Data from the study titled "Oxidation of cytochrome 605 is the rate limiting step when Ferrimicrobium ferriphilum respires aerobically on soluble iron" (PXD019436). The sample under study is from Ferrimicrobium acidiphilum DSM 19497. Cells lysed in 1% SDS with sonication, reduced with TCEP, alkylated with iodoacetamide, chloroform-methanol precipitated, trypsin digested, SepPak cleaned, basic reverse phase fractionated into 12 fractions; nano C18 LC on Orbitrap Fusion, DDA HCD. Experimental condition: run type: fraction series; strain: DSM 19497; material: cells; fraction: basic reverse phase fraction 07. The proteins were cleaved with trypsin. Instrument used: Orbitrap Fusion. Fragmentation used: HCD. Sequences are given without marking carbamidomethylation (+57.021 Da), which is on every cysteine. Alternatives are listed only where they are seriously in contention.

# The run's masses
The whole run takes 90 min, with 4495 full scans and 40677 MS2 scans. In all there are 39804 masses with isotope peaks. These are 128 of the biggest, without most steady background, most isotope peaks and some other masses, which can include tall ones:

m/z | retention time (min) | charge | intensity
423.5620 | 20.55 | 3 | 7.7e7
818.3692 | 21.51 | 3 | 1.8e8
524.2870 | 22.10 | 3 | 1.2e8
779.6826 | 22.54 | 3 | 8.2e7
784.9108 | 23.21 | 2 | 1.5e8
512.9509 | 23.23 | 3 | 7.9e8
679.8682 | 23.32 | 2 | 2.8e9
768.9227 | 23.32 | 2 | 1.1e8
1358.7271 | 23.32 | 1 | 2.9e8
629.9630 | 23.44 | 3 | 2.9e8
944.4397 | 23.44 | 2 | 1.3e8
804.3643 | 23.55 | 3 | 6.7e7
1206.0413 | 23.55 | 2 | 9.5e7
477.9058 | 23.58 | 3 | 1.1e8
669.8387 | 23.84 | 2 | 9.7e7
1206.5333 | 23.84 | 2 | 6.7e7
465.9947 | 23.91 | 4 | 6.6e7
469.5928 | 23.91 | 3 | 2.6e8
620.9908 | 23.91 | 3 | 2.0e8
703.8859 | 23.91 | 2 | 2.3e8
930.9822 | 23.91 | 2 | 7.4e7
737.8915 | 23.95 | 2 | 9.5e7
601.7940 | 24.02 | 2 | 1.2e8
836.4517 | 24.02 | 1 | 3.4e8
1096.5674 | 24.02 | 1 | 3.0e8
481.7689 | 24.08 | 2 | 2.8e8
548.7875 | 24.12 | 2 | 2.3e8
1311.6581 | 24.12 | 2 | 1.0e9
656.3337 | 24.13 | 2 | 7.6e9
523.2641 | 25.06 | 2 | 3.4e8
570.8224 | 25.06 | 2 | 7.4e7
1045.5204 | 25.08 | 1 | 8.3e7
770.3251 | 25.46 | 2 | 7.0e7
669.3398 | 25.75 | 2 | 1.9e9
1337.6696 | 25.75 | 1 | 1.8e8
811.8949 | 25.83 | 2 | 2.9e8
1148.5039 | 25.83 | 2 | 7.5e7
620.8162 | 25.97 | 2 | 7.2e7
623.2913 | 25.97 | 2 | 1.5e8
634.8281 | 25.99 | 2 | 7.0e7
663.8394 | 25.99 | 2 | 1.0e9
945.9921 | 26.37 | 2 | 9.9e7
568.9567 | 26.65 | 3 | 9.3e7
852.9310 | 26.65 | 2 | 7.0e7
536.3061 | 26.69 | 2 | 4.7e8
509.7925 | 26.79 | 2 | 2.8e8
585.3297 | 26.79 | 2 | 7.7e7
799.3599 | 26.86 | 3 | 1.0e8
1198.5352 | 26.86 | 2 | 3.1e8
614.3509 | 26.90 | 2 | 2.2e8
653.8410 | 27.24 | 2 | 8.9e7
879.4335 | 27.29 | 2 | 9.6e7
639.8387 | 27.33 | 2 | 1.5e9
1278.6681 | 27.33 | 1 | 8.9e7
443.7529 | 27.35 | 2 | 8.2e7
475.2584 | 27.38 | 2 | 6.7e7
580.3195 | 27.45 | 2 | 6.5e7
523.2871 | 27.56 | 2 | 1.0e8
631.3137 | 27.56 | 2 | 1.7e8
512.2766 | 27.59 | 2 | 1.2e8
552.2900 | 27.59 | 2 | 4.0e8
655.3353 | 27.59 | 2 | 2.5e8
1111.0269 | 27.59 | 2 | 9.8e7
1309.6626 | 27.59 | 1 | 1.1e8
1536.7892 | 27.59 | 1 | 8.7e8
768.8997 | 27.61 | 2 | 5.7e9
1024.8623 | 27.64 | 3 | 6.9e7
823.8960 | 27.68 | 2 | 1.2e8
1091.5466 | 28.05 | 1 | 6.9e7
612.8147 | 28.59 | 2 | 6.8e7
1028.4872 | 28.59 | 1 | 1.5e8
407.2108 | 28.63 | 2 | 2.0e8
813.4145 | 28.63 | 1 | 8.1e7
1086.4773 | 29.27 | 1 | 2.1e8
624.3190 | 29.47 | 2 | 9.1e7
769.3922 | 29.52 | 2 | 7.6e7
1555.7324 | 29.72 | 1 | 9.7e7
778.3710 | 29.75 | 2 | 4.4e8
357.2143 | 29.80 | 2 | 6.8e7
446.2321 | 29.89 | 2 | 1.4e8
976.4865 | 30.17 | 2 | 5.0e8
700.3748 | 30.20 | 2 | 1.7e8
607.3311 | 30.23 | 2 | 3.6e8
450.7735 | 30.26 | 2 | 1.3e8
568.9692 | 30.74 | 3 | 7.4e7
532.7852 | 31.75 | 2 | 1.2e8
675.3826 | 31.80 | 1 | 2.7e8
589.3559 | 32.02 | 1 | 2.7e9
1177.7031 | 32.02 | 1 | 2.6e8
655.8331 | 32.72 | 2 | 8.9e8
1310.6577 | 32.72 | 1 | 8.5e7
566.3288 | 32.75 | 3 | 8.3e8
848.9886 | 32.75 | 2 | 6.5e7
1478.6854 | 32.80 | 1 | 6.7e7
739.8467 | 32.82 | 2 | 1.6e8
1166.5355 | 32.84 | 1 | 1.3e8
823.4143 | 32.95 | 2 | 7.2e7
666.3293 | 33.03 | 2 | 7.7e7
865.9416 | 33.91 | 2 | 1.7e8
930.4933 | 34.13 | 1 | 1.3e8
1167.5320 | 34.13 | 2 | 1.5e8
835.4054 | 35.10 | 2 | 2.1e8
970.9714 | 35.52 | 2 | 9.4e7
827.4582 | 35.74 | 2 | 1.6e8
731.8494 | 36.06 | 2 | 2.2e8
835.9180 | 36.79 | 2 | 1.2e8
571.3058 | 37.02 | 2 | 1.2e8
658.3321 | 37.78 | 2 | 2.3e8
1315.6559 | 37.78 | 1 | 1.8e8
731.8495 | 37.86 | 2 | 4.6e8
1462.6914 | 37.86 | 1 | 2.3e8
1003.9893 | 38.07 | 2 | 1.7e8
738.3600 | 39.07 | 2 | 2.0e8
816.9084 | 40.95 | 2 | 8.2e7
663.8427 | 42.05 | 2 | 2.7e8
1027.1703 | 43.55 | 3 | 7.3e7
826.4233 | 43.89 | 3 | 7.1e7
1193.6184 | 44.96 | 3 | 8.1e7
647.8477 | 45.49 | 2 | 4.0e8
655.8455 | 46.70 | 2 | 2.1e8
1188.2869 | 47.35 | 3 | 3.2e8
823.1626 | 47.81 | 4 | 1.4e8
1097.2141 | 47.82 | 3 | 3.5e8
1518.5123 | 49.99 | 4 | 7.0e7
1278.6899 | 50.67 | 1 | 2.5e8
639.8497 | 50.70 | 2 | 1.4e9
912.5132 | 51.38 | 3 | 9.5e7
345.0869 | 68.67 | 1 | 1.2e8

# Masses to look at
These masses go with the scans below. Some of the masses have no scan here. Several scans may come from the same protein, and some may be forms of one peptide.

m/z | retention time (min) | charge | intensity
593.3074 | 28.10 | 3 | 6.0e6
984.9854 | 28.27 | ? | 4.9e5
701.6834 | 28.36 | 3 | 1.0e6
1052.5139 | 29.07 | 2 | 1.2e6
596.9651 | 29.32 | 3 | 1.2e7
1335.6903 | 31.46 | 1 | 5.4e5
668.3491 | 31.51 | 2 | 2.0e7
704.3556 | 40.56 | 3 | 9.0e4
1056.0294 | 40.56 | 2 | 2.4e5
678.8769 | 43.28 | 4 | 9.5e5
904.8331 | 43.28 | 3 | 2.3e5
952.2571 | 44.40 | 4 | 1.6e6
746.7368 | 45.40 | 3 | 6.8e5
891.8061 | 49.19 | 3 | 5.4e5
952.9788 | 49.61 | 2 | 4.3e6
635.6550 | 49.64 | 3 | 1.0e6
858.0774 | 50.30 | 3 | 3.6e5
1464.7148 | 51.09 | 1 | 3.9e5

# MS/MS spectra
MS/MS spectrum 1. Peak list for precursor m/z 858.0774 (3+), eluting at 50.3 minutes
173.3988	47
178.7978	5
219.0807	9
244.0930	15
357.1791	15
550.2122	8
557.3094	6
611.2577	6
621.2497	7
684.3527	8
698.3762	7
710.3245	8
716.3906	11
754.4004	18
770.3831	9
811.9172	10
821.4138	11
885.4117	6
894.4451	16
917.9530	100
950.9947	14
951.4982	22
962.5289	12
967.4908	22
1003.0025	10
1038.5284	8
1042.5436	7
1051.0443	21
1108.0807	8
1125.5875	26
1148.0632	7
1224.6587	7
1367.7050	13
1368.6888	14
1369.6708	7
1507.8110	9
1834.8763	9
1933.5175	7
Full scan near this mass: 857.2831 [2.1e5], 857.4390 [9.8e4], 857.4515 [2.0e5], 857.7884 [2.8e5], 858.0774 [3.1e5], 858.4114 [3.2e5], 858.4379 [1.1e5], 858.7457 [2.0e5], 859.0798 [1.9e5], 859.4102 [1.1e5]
Putative IDs:
- SMMFAAVPDDPWVYFVHSFAVR | high, 99%
Protein: Imidazole glycerol phosphate synthase subunit HisH (hisH, A0A0D8FUL6)
Fragment ions: 219.0807 -> b2+, 550.2122 -> b5-H2O+, 621.2497 -> b6-H2O+, 698.3762 -> y6-H2O+, 716.3906 -> y6+, 754.4004 -> y12++, 811.9172 -> y13++, 917.9530 -> y15++, 962.5289 -> y8+, 967.4908 -> y16++, 1003.0025 -> y17++, 1038.5284 -> y18++, 1125.5875 -> y9+, 1224.6587 -> y10+, 1507.8110 -> y12+, 1834.8763 -> y15+

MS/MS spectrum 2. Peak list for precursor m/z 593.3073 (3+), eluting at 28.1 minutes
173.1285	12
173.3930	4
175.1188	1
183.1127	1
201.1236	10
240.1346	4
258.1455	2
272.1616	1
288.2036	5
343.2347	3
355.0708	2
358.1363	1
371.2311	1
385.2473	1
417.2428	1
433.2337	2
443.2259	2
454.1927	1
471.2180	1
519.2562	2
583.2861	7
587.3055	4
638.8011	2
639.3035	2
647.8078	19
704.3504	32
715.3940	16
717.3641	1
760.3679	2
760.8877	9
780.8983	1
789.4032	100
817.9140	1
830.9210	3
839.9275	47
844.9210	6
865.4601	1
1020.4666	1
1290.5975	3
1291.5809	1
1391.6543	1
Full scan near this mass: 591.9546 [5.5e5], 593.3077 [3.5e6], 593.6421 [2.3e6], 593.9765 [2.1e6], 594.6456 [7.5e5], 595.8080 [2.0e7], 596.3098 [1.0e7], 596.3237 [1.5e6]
Putative IDs:
- VTGLIEQGDRYEELR | high, 99%
Protein: Pyridoxamine 5'-phosphate oxidase (FEAC_06560, A0A0D8FYM7)
Fragment ions: 173.1285 -> a2+, 175.1188 -> y1+, 183.1127 -> b2-H2O+, 201.1236 -> b2+, 240.1346 -> b3-H2O+, 258.1455 -> b3+, 272.1616 -> internal-TGL, 288.2036 -> y2+, 343.2347 -> a4+, 371.2311 -> b4+, 385.2473 -> internal-TGLI, 417.2428 -> y3+, 433.2337 -> y6++, 519.2562 -> y8++, 583.2861 -> y9++, 587.3055 -> precursor-H2O+++, 638.8011 -> y10-H2O++, 639.3035 -> y10-H2O++ isotope, 647.8078 -> y10++, 704.3504 -> y11++, 760.8877 -> y12++, 780.8983 -> y13-NH3++, 789.4032 -> y13++, 830.9210 -> y14-H2O++, 839.9275 -> y14++, 865.4601 -> y6+, 1020.4666 -> y8-NH3+

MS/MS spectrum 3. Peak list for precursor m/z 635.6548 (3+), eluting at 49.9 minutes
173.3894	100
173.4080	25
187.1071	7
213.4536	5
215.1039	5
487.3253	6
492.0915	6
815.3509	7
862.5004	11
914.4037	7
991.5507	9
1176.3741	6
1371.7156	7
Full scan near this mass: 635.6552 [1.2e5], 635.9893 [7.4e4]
Putative IDs:
- DVINDEEVEEVFAVLGK | fairly high, 90%
Protein: RNA polymerase-binding transcription factor CarD (carD, A0A0D8FXJ4)
Fragment ions: 187.1071 -> a2+, 215.1039 -> b2+, 487.3253 -> y5+, 815.3509 -> b7+, 862.5004 -> y8+, 914.4037 -> b8+, 991.5507 -> y9+

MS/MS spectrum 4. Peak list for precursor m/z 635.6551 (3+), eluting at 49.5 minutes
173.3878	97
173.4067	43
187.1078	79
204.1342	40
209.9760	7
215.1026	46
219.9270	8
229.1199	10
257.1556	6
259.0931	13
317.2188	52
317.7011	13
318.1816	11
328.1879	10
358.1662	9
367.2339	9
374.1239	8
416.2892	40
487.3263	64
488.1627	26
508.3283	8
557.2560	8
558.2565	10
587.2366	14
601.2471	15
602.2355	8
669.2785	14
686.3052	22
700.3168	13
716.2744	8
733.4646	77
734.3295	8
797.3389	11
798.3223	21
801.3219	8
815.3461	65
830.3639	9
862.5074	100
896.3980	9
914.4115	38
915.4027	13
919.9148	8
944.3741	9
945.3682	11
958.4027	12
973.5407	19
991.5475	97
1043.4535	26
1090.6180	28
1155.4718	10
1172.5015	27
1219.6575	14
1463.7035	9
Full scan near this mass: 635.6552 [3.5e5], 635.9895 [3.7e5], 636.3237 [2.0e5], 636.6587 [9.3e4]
The same precursor as scan 3 and at about the same time. The peaks in common include scan 3's b2+, b7+, b8+, y5+, y8+ and y9+.
Putative IDs:
- DVINDEEVEEVFAVLGK | high, 99%
Protein: RNA polymerase-binding transcription factor CarD (carD, A0A0D8FXJ4)
Fragment ions: 187.1078 -> a2+, 204.1342 -> y2+, 215.1026 -> b2+, 229.1199 -> internal-EV, 259.0931 -> internal-EE, 317.2188 -> y3+, 317.7011 -> y6++, 318.1816 -> internal-VFA, 328.1879 -> b3+, 367.2339 -> y7++, 416.2892 -> y4+, 487.3263 -> y5+, 488.1627 -> internal-NDEE, 557.2560 -> b5+, 669.2785 -> b6-NH3+, 686.3052 -> b6+, 733.4646 -> y7+, 797.3389 -> b7-H2O+, 798.3223 -> b7-NH3+, 815.3461 -> b7+, 862.5074 -> y8+, 896.3980 -> b8-H2O+, 914.4115 -> b8+, 973.5407 -> y9-H2O+, 991.5475 -> y9+, 1043.4535 -> b9+, 1090.6180 -> y10+, 1155.4718 -> b10-NH3+, 1172.5015 -> b10+, 1219.6575 -> y11+

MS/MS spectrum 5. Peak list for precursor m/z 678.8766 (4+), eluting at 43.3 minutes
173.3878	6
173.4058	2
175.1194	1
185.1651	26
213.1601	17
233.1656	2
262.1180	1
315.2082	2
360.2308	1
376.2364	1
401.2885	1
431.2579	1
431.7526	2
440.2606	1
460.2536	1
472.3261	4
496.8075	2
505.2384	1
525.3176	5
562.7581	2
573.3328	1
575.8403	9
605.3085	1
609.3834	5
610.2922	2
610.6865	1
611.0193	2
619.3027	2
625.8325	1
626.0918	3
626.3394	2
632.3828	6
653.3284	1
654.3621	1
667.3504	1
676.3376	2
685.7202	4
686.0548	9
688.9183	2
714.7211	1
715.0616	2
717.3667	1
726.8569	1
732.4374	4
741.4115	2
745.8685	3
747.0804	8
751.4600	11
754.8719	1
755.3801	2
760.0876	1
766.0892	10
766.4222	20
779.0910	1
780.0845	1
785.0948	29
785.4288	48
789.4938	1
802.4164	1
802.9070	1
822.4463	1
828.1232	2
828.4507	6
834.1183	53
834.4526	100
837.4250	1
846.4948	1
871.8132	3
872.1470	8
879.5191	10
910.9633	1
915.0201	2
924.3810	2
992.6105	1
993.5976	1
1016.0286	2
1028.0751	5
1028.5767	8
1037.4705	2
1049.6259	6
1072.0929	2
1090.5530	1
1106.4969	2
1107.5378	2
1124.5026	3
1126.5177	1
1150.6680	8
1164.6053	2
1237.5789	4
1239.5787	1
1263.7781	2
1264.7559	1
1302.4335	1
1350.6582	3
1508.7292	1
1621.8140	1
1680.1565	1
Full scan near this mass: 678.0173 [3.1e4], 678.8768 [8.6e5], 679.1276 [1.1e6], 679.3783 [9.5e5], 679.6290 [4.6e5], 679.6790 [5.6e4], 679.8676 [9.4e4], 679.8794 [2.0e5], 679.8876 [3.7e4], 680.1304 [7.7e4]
Putative IDs:
- VLFGGPSPEHDISILTGLQAAHALLR | high, 99%
Protein: D-alanine--D-alanine ligase (ddl, A0A0D8FRK4)
Fragment ions: 175.1194 -> y1+, 185.1651 -> a2+, 213.1601 -> b2+, 262.1180 -> internal-FGG, 360.2308 -> b3+, 376.2364 -> y7++, 401.2885 -> y3+, 431.7526 -> y8-NH3++, 440.2606 -> y8++, 472.3261 -> y4+, 496.8075 -> y9++, 525.3176 -> y10++, 575.8403 -> y11++, 609.3834 -> y5+, 632.3828 -> y12++, 685.7202 -> y19+++, 686.0548 -> y19+++ isotope, 688.9183 -> y13++, 714.7211 -> y20+++, 715.0616 -> y20+++ isotope, 732.4374 -> y14++, 747.0804 -> y21+++, 751.4600 -> y7+, 766.0892 -> y22+++, 766.4222 -> y22+++ isotope, 785.0948 -> y23+++, 785.4288 -> y23+++ isotope, 834.1183 -> y24+++, 834.4526 -> y24+++ isotope, 846.4948 -> y16++, 871.8132 -> y25+++, 872.1470 -> y25+++ isotope, 879.5191 -> y8+, 915.0201 -> y17++, 992.6105 -> y9+, 1028.0751 -> y19++, 1028.5767 -> y19++ isotope, 1049.6259 -> y10+, 1150.6680 -> y11+

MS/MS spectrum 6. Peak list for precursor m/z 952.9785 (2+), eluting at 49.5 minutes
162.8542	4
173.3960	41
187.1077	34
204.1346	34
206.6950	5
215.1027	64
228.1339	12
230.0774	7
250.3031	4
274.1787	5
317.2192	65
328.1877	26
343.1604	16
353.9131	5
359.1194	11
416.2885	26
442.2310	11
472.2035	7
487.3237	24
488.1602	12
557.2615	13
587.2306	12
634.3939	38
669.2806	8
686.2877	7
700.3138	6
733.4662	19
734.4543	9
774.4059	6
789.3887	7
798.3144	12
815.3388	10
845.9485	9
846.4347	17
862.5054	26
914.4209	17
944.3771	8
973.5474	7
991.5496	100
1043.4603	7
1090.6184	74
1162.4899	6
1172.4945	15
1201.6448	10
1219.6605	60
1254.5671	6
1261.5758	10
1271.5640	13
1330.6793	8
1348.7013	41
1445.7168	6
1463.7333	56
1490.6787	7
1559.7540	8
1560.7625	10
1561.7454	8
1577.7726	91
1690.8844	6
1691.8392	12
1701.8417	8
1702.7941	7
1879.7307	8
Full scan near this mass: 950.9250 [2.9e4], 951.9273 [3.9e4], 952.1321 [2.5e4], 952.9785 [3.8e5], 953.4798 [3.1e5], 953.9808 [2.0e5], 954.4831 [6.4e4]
The same neutral mass as scan 3, in a different charge state and at about the same time. Recurring here: scan 3's b2+, b7+, b8+, y5+, y8+ and y9+.
Putative IDs:
- DVINDEEVEEVFAVLGK | high, 99%
Protein: RNA polymerase-binding transcription factor CarD (carD, A0A0D8FXJ4)
Fragment ions: 187.1077 -> a2+, 204.1346 -> y2+, 215.1027 -> b2+, 228.1339 -> internal-IN, 230.0774 -> internal-ND, 317.2192 -> y3+, 328.1877 -> b3+, 343.1604 -> internal-IND, 359.1194 -> internal-NDE, 416.2885 -> y4+, 442.2310 -> b4+, 472.2035 -> internal-INDE, 487.3237 -> y5+, 488.1602 -> internal-NDEE, 557.2615 -> b5+, 634.3939 -> y6+, 669.2806 -> b6-NH3+, 733.4662 -> y7+, 789.3887 -> y14++, 798.3144 -> b7-NH3+, 815.3388 -> b7+, 862.5054 -> y8+, 914.4209 -> b8+, 973.5474 -> y9-H2O+, 991.5496 -> y9+, 1043.4603 -> b9+, 1090.6184 -> y10+, 1172.4945 -> b10+, 1201.6448 -> y11-H2O+, 1219.6605 -> y11+, 1271.5640 -> b11+, 1330.6793 -> y12-H2O+, 1348.7013 -> y12+, 1445.7168 -> y13-H2O+, 1463.7333 -> y13+, 1559.7540 -> y14-H2O+, 1560.7625 -> y14-NH3+, 1577.7726 -> y14+, 1701.8417 -> b15+

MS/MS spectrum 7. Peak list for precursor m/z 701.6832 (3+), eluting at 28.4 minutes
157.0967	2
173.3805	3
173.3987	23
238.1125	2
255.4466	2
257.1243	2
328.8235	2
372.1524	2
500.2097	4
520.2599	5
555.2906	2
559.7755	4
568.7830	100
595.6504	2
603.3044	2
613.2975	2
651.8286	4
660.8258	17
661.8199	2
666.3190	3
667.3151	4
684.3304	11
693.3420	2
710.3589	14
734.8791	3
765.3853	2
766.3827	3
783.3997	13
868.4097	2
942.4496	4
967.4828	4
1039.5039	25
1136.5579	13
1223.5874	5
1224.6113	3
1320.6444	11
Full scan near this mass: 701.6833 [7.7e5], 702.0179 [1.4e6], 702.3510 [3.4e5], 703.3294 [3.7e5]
Putative IDs:
- GDQQALAVPSPPGTTQSSAYK | fairly high, 90%
Protein: Uncharacterized protein (FEAC_08730, A0A0D8FWT2)
Fragment ions: 257.1243 -> internal-QQ, 372.1524 -> internal-DQQ, 500.2097 -> b5+, 520.2599 -> y10++, 559.7755 -> y11-H2O++, 568.7830 -> y11++, 613.2975 -> b6+, 660.8258 -> y13++, 666.3190 -> b7-H2O+, 684.3304 -> b7+, 710.3589 -> y14++, 765.3853 -> b8-H2O+, 783.3997 -> b8+, 868.4097 -> y8-NH3+, 942.4496 -> y9+, 967.4828 -> b10+, 1039.5039 -> y10+, 1136.5579 -> y11+, 1223.5874 -> y12+, 1320.6444 -> y13+

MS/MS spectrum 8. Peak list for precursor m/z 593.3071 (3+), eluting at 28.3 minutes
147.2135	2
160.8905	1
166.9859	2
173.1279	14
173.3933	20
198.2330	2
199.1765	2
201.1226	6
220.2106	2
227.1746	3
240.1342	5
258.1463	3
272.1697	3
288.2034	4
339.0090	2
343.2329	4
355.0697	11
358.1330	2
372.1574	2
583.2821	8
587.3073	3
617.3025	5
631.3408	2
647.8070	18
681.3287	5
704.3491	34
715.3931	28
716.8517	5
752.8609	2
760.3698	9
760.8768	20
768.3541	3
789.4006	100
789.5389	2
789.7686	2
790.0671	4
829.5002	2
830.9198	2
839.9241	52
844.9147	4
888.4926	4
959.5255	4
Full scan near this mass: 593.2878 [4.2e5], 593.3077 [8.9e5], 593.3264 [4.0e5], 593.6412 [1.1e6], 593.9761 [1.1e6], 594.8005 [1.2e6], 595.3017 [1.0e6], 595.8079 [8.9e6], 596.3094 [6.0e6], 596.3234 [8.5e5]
Same precursor as scan 2 and at about the same time. Shared peaks include that scan's b3+, y2+, y9++, y10++, y11++, y12++, y13++ and y14++.
Putative IDs:
- VTGLIEQGDRYEELR | high, 99%
Protein: Pyridoxamine 5'-phosphate oxidase (FEAC_06560, A0A0D8FYM7)
Fragment ions: 173.1279 -> a2+, 201.1226 -> b2+, 227.1746 -> internal-LI, 240.1342 -> b3-H2O+, 258.1463 -> b3+, 288.2034 -> y2+, 583.2821 -> y9++, 587.3073 -> precursor-H2O+++, 647.8070 -> y10++, 681.3287 -> b12++, 704.3491 -> y11++, 760.8768 -> y12++, 789.4006 -> y13++, 830.9198 -> y14-H2O++, 839.9241 -> y14++

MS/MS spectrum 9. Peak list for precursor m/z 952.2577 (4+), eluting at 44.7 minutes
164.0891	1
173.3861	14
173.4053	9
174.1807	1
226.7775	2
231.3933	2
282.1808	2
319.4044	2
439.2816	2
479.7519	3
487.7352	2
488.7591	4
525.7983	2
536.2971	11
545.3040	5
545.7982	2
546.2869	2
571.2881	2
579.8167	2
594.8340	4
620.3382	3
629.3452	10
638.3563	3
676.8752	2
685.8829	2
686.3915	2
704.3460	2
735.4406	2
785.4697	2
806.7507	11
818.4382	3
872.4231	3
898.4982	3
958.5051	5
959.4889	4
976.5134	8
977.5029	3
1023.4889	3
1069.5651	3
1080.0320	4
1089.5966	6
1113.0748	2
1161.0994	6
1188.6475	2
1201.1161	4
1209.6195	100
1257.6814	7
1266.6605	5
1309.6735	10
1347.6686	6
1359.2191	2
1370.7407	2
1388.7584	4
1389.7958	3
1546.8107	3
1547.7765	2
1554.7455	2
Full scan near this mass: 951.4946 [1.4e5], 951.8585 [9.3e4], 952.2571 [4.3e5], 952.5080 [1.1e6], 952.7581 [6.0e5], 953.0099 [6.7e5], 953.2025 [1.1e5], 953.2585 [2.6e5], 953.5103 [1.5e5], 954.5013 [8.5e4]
Putative IDs:
- SSTKPAFVGTLVSLPPSPLQHDSPTSYLYFTNLLK | fairly high, 90%
Protein: Uncharacterized protein (FEAC_08730, A0A0D8FWT2)
Fragment ions: 479.7519 -> b10-H2O++, 488.7591 -> b10++, 536.2971 -> b11-H2O++, 545.3040 -> b11++, 594.8340 -> b12++, 620.3382 -> internal-PPSPLQ, 629.3452 -> b13-H2O++, 638.3563 -> b13++, 685.8829 -> b14-H2O++, 686.3915 -> b14-NH3++, 735.4406 -> y6+, 806.7507 -> y21+++, 818.4382 -> b8+, 898.4982 -> y7+, 958.5051 -> b10-H2O+, 959.4889 -> b10-NH3+, 976.5134 -> b10+, 1089.5966 -> b11+, 1161.0994 -> y20++, 1188.6475 -> b12+, 1201.1161 -> y21-NH3++, 1209.6195 -> y21++, 1257.6814 -> b13-H2O+, 1309.6735 -> y23++, 1359.2191 -> y24++, 1370.7407 -> b14-H2O+, 1388.7584 -> b14+, 1546.8107 -> y13+

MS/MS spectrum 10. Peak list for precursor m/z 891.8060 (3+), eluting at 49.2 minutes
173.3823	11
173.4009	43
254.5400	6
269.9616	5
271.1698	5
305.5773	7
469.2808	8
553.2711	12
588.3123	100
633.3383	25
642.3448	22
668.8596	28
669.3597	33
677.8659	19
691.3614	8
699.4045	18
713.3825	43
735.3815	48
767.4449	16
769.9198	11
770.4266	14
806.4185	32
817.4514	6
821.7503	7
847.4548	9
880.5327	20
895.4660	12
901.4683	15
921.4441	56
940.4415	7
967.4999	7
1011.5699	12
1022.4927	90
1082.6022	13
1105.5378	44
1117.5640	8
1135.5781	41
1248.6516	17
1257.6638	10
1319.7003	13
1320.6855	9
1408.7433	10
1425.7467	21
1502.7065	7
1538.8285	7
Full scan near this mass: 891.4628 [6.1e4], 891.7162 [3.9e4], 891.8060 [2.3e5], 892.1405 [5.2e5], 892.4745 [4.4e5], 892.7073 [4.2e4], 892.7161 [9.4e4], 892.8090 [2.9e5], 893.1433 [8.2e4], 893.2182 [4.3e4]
Putative IDs:
- LGQGLGGALLMANSAALLTDAFPSTQR | high, 99%
Protein: Antiseptic resistance protein (qacA3, A0A0D8FUK7)
Fragment ions: 469.2808 -> b5+, 588.3123 -> y5+, 735.3815 -> y6+, 767.4449 -> b9+, 806.4185 -> y7+, 880.5327 -> b10+, 921.4441 -> y8+, 1011.5699 -> b11+, 1022.4927 -> y9+, 1082.6022 -> b12+, 1117.5640 -> y10-H2O+, 1135.5781 -> y10+, 1248.6516 -> y11+, 1319.7003 -> y12+, 1408.7433 -> b16-NH3+, 1425.7467 -> b16+, 1538.8285 -> b17+

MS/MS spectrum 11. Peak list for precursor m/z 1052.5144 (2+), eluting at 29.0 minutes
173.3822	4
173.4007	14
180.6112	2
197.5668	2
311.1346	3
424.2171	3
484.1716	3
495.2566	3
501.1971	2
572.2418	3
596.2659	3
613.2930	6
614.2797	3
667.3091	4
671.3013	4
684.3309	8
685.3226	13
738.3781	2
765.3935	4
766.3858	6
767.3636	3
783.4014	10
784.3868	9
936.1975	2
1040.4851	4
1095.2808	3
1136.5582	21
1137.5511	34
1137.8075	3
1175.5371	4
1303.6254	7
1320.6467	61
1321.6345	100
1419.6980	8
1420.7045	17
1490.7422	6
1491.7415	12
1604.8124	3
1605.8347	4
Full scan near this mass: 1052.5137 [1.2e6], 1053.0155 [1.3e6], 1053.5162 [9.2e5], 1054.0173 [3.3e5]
Putative IDs: no reliable match

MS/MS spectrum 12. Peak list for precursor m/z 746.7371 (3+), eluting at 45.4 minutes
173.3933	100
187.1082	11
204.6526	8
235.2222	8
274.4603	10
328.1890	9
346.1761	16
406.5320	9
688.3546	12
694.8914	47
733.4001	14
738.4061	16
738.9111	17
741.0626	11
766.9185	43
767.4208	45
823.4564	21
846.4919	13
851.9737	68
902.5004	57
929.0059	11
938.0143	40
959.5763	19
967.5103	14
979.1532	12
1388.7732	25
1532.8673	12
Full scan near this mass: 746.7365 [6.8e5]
Putative IDs:
- YSLATGLGSPNFALLMDALKR | high, 99%
Protein: Pseudomonalisin (pcp2, A0A0D8FUU4)
Fragment ions: 346.1761 -> b3-H2O+, 694.8914 -> y12++, 733.4001 -> y6+, 738.4061 -> y13++, 738.9111 -> y13++ isotope, 741.0626 -> precursor-NH3+++, 766.9185 -> y14++, 767.4208 -> y14++ isotope, 823.4564 -> y15++, 846.4919 -> y7+, 851.9737 -> y16++, 902.5004 -> y17++, 929.0059 -> y18-H2O++, 938.0143 -> y18++, 959.5763 -> y8+, 1388.7732 -> y12+

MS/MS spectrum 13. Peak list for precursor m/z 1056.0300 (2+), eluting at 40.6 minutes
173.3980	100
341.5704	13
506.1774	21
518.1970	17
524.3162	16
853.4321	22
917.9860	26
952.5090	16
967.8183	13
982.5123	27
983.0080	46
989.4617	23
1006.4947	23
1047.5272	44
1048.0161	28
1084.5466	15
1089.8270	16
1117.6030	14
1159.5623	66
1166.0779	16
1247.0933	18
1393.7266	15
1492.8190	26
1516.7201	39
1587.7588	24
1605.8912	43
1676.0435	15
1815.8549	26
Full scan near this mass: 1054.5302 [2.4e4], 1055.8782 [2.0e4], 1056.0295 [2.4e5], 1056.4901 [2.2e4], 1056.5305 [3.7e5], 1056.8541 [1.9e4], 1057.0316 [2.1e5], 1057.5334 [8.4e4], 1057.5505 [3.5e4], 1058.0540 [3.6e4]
Putative IDs:
- VPVDLAEEVGLRDVINDEE | high, 99%
Protein: RNA polymerase-binding transcription factor CarD (carD, A0A0D8FXJ4)
Fragment ions: 506.1774 -> y4+, 524.3162 -> b5+, 853.4321 -> b8+, 917.9860 -> b17++, 952.5090 -> b9+, 982.5123 -> b18++, 983.0080 -> b18++ isotope, 989.4617 -> y8+, 1006.4947 -> y18++, 1047.5272 -> precursor-NH3++, 1084.5466 -> y9-H2O+, 1159.5623 -> y10+, 1393.7266 -> b13+, 1492.8190 -> b14+, 1516.7201 -> y13+, 1587.7588 -> y14+, 1605.8912 -> b15+, 1815.8549 -> y16+

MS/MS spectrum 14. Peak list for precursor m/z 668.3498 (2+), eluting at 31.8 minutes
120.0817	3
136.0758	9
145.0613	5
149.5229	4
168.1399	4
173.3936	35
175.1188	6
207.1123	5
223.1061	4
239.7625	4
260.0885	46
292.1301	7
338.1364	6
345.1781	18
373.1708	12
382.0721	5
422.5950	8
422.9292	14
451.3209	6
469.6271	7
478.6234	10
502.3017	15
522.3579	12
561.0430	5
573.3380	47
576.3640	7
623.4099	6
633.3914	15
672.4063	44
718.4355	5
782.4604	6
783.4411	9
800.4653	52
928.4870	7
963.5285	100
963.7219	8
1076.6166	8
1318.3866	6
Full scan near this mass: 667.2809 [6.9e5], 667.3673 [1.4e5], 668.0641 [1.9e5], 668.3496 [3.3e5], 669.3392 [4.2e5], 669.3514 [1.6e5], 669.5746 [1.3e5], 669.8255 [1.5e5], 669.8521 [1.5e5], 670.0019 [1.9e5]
Putative IDs:
- SGDIYQVAEVVR | high, 99%
Protein: RNA polymerase-binding transcription factor CarD (carD, A0A0D8FXJ4)
Fragment ions: 136.0758 -> Imm-Y, 145.0613 -> b2+, 175.1188 -> y1+, 260.0885 -> b3+, 292.1301 -> internal-YQ, 345.1781 -> a4+, 373.1708 -> b4+, 502.3017 -> y4+, 573.3380 -> y5+, 672.4063 -> y6+, 782.4604 -> y7-H2O+, 783.4411 -> y7-NH3+, 800.4653 -> y7+, 963.5285 -> y8+, 1076.6166 -> y9+

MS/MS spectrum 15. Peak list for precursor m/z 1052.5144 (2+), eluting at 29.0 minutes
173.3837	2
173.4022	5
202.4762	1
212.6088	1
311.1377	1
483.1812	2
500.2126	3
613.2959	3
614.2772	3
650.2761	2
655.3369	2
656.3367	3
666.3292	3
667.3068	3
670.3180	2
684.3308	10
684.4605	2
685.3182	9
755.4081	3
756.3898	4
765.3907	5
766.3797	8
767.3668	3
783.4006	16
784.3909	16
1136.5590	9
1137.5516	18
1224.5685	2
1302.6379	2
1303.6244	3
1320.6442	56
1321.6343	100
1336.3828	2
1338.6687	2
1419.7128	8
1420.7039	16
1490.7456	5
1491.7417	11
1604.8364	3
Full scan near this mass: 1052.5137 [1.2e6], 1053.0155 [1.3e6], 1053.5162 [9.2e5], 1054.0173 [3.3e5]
Putative IDs: no peptide assigned

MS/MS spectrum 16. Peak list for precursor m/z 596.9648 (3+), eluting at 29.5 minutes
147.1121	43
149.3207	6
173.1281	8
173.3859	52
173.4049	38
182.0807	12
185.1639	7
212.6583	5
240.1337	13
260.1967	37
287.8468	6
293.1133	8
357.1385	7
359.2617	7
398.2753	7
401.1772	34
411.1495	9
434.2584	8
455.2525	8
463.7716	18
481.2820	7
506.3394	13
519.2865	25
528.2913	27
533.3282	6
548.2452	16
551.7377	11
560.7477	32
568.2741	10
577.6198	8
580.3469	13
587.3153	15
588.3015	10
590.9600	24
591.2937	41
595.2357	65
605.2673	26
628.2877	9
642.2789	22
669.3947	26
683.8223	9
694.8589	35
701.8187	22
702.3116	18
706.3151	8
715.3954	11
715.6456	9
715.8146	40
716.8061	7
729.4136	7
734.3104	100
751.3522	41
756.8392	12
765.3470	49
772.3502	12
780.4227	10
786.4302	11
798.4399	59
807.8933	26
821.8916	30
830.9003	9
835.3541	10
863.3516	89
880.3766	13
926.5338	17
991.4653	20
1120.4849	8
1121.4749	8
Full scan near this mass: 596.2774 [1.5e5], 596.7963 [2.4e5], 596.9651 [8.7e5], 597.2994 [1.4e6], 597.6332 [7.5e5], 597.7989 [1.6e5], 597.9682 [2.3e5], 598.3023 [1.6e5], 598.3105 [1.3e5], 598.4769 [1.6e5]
Putative IDs:
- REDFGEEKEYFVLK | high, 99%
Protein: RNA polymerase-binding transcription factor CarD (carD, A0A0D8FXJ4)
Fragment ions: 147.1121 -> y1+, 260.1967 -> y2+, 293.1133 -> internal-EY, 359.2617 -> y3+, 401.1772 -> b3+, 455.2525 -> y7-NH3++, 463.7716 -> y7++, 519.2865 -> y8-H2O++, 528.2913 -> y8++, 548.2452 -> b4+, 551.7377 -> b9-H2O++, 560.7477 -> b9++, 568.2741 -> internal-KEYF, 590.9600 -> precursor-H2O+++, 591.2937 -> precursor-NH3+++, 605.2673 -> b5+, 642.2789 -> b10++, 669.3947 -> y5+, 694.8589 -> y11++, 706.3151 -> a6+, 715.8146 -> b11++, 734.3104 -> b6+, 756.8392 -> b12-NH3++, 765.3470 -> b12++, 780.4227 -> y6-H2O+, 798.4399 -> y6+, 807.8933 -> y13-H2O++, 821.8916 -> b13++, 835.3541 -> a7+, 863.3516 -> b7+, 926.5338 -> y7+, 1120.4849 -> b9+

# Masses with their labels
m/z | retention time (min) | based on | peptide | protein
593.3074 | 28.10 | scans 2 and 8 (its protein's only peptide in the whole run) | VTGLIEQGDRYEELR | Pyridoxamine 5'-phosphate oxidase (A0A0D8FYM7) (rests on one peptide)
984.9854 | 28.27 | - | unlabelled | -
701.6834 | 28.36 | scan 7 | GDQQALAVPSPPGTTQSSAYK | Uncharacterized protein (A0A0D8FWT2)
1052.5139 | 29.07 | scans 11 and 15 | unlabelled | -
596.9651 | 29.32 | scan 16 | REDFGEEKEYFVLK | carD
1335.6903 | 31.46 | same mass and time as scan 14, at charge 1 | SGDIYQVAEVVR | carD
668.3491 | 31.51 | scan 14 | SGDIYQVAEVVR | carD
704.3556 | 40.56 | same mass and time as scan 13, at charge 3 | VPVDLAEEVGLRDVINDEE | carD
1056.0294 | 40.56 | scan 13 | VPVDLAEEVGLRDVINDEE | carD
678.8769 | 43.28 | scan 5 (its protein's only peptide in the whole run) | VLFGGPSPEHDISILTGLQAAHALLR | ddl (rests on one peptide)
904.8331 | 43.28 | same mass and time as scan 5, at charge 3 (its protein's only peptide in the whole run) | VLFGGPSPEHDISILTGLQAAHALLR | ddl (rests on one peptide)
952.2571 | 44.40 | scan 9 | SSTKPAFVGTLVSLPPSPLQHDSPTSYLYFTNLLK | Uncharacterized protein (A0A0D8FWT2)
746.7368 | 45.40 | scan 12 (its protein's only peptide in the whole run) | YSLATGLGSPNFALLMDALKR | pcp2 (rests on one peptide)
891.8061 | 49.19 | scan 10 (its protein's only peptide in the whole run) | LGQGLGGALLMANSAALLTDAFPSTQR | qacA3 (rests on one peptide)
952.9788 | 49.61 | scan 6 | DVINDEEVEEVFAVLGK | carD
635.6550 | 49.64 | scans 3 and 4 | DVINDEEVEEVFAVLGK | carD
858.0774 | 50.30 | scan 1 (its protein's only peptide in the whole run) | SMMFAAVPDDPWVYFVHSFAVR | hisH (rests on one peptide)
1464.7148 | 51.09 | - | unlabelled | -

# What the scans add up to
- Scans 3, 4, 6, 13, 14 and 16: 4 peptides of RNA polymerase-binding transcription factor CarD (carD, A0A0D8FXJ4). These scans cover residues 25-38, 48-76 and 98-109 of its 159 residues.
- Scans 7 and 9: 2 peptides of Uncharacterized protein (FEAC_08730, A0A0D8FWT2). These scans cover residues 159-214 of its 286 residues.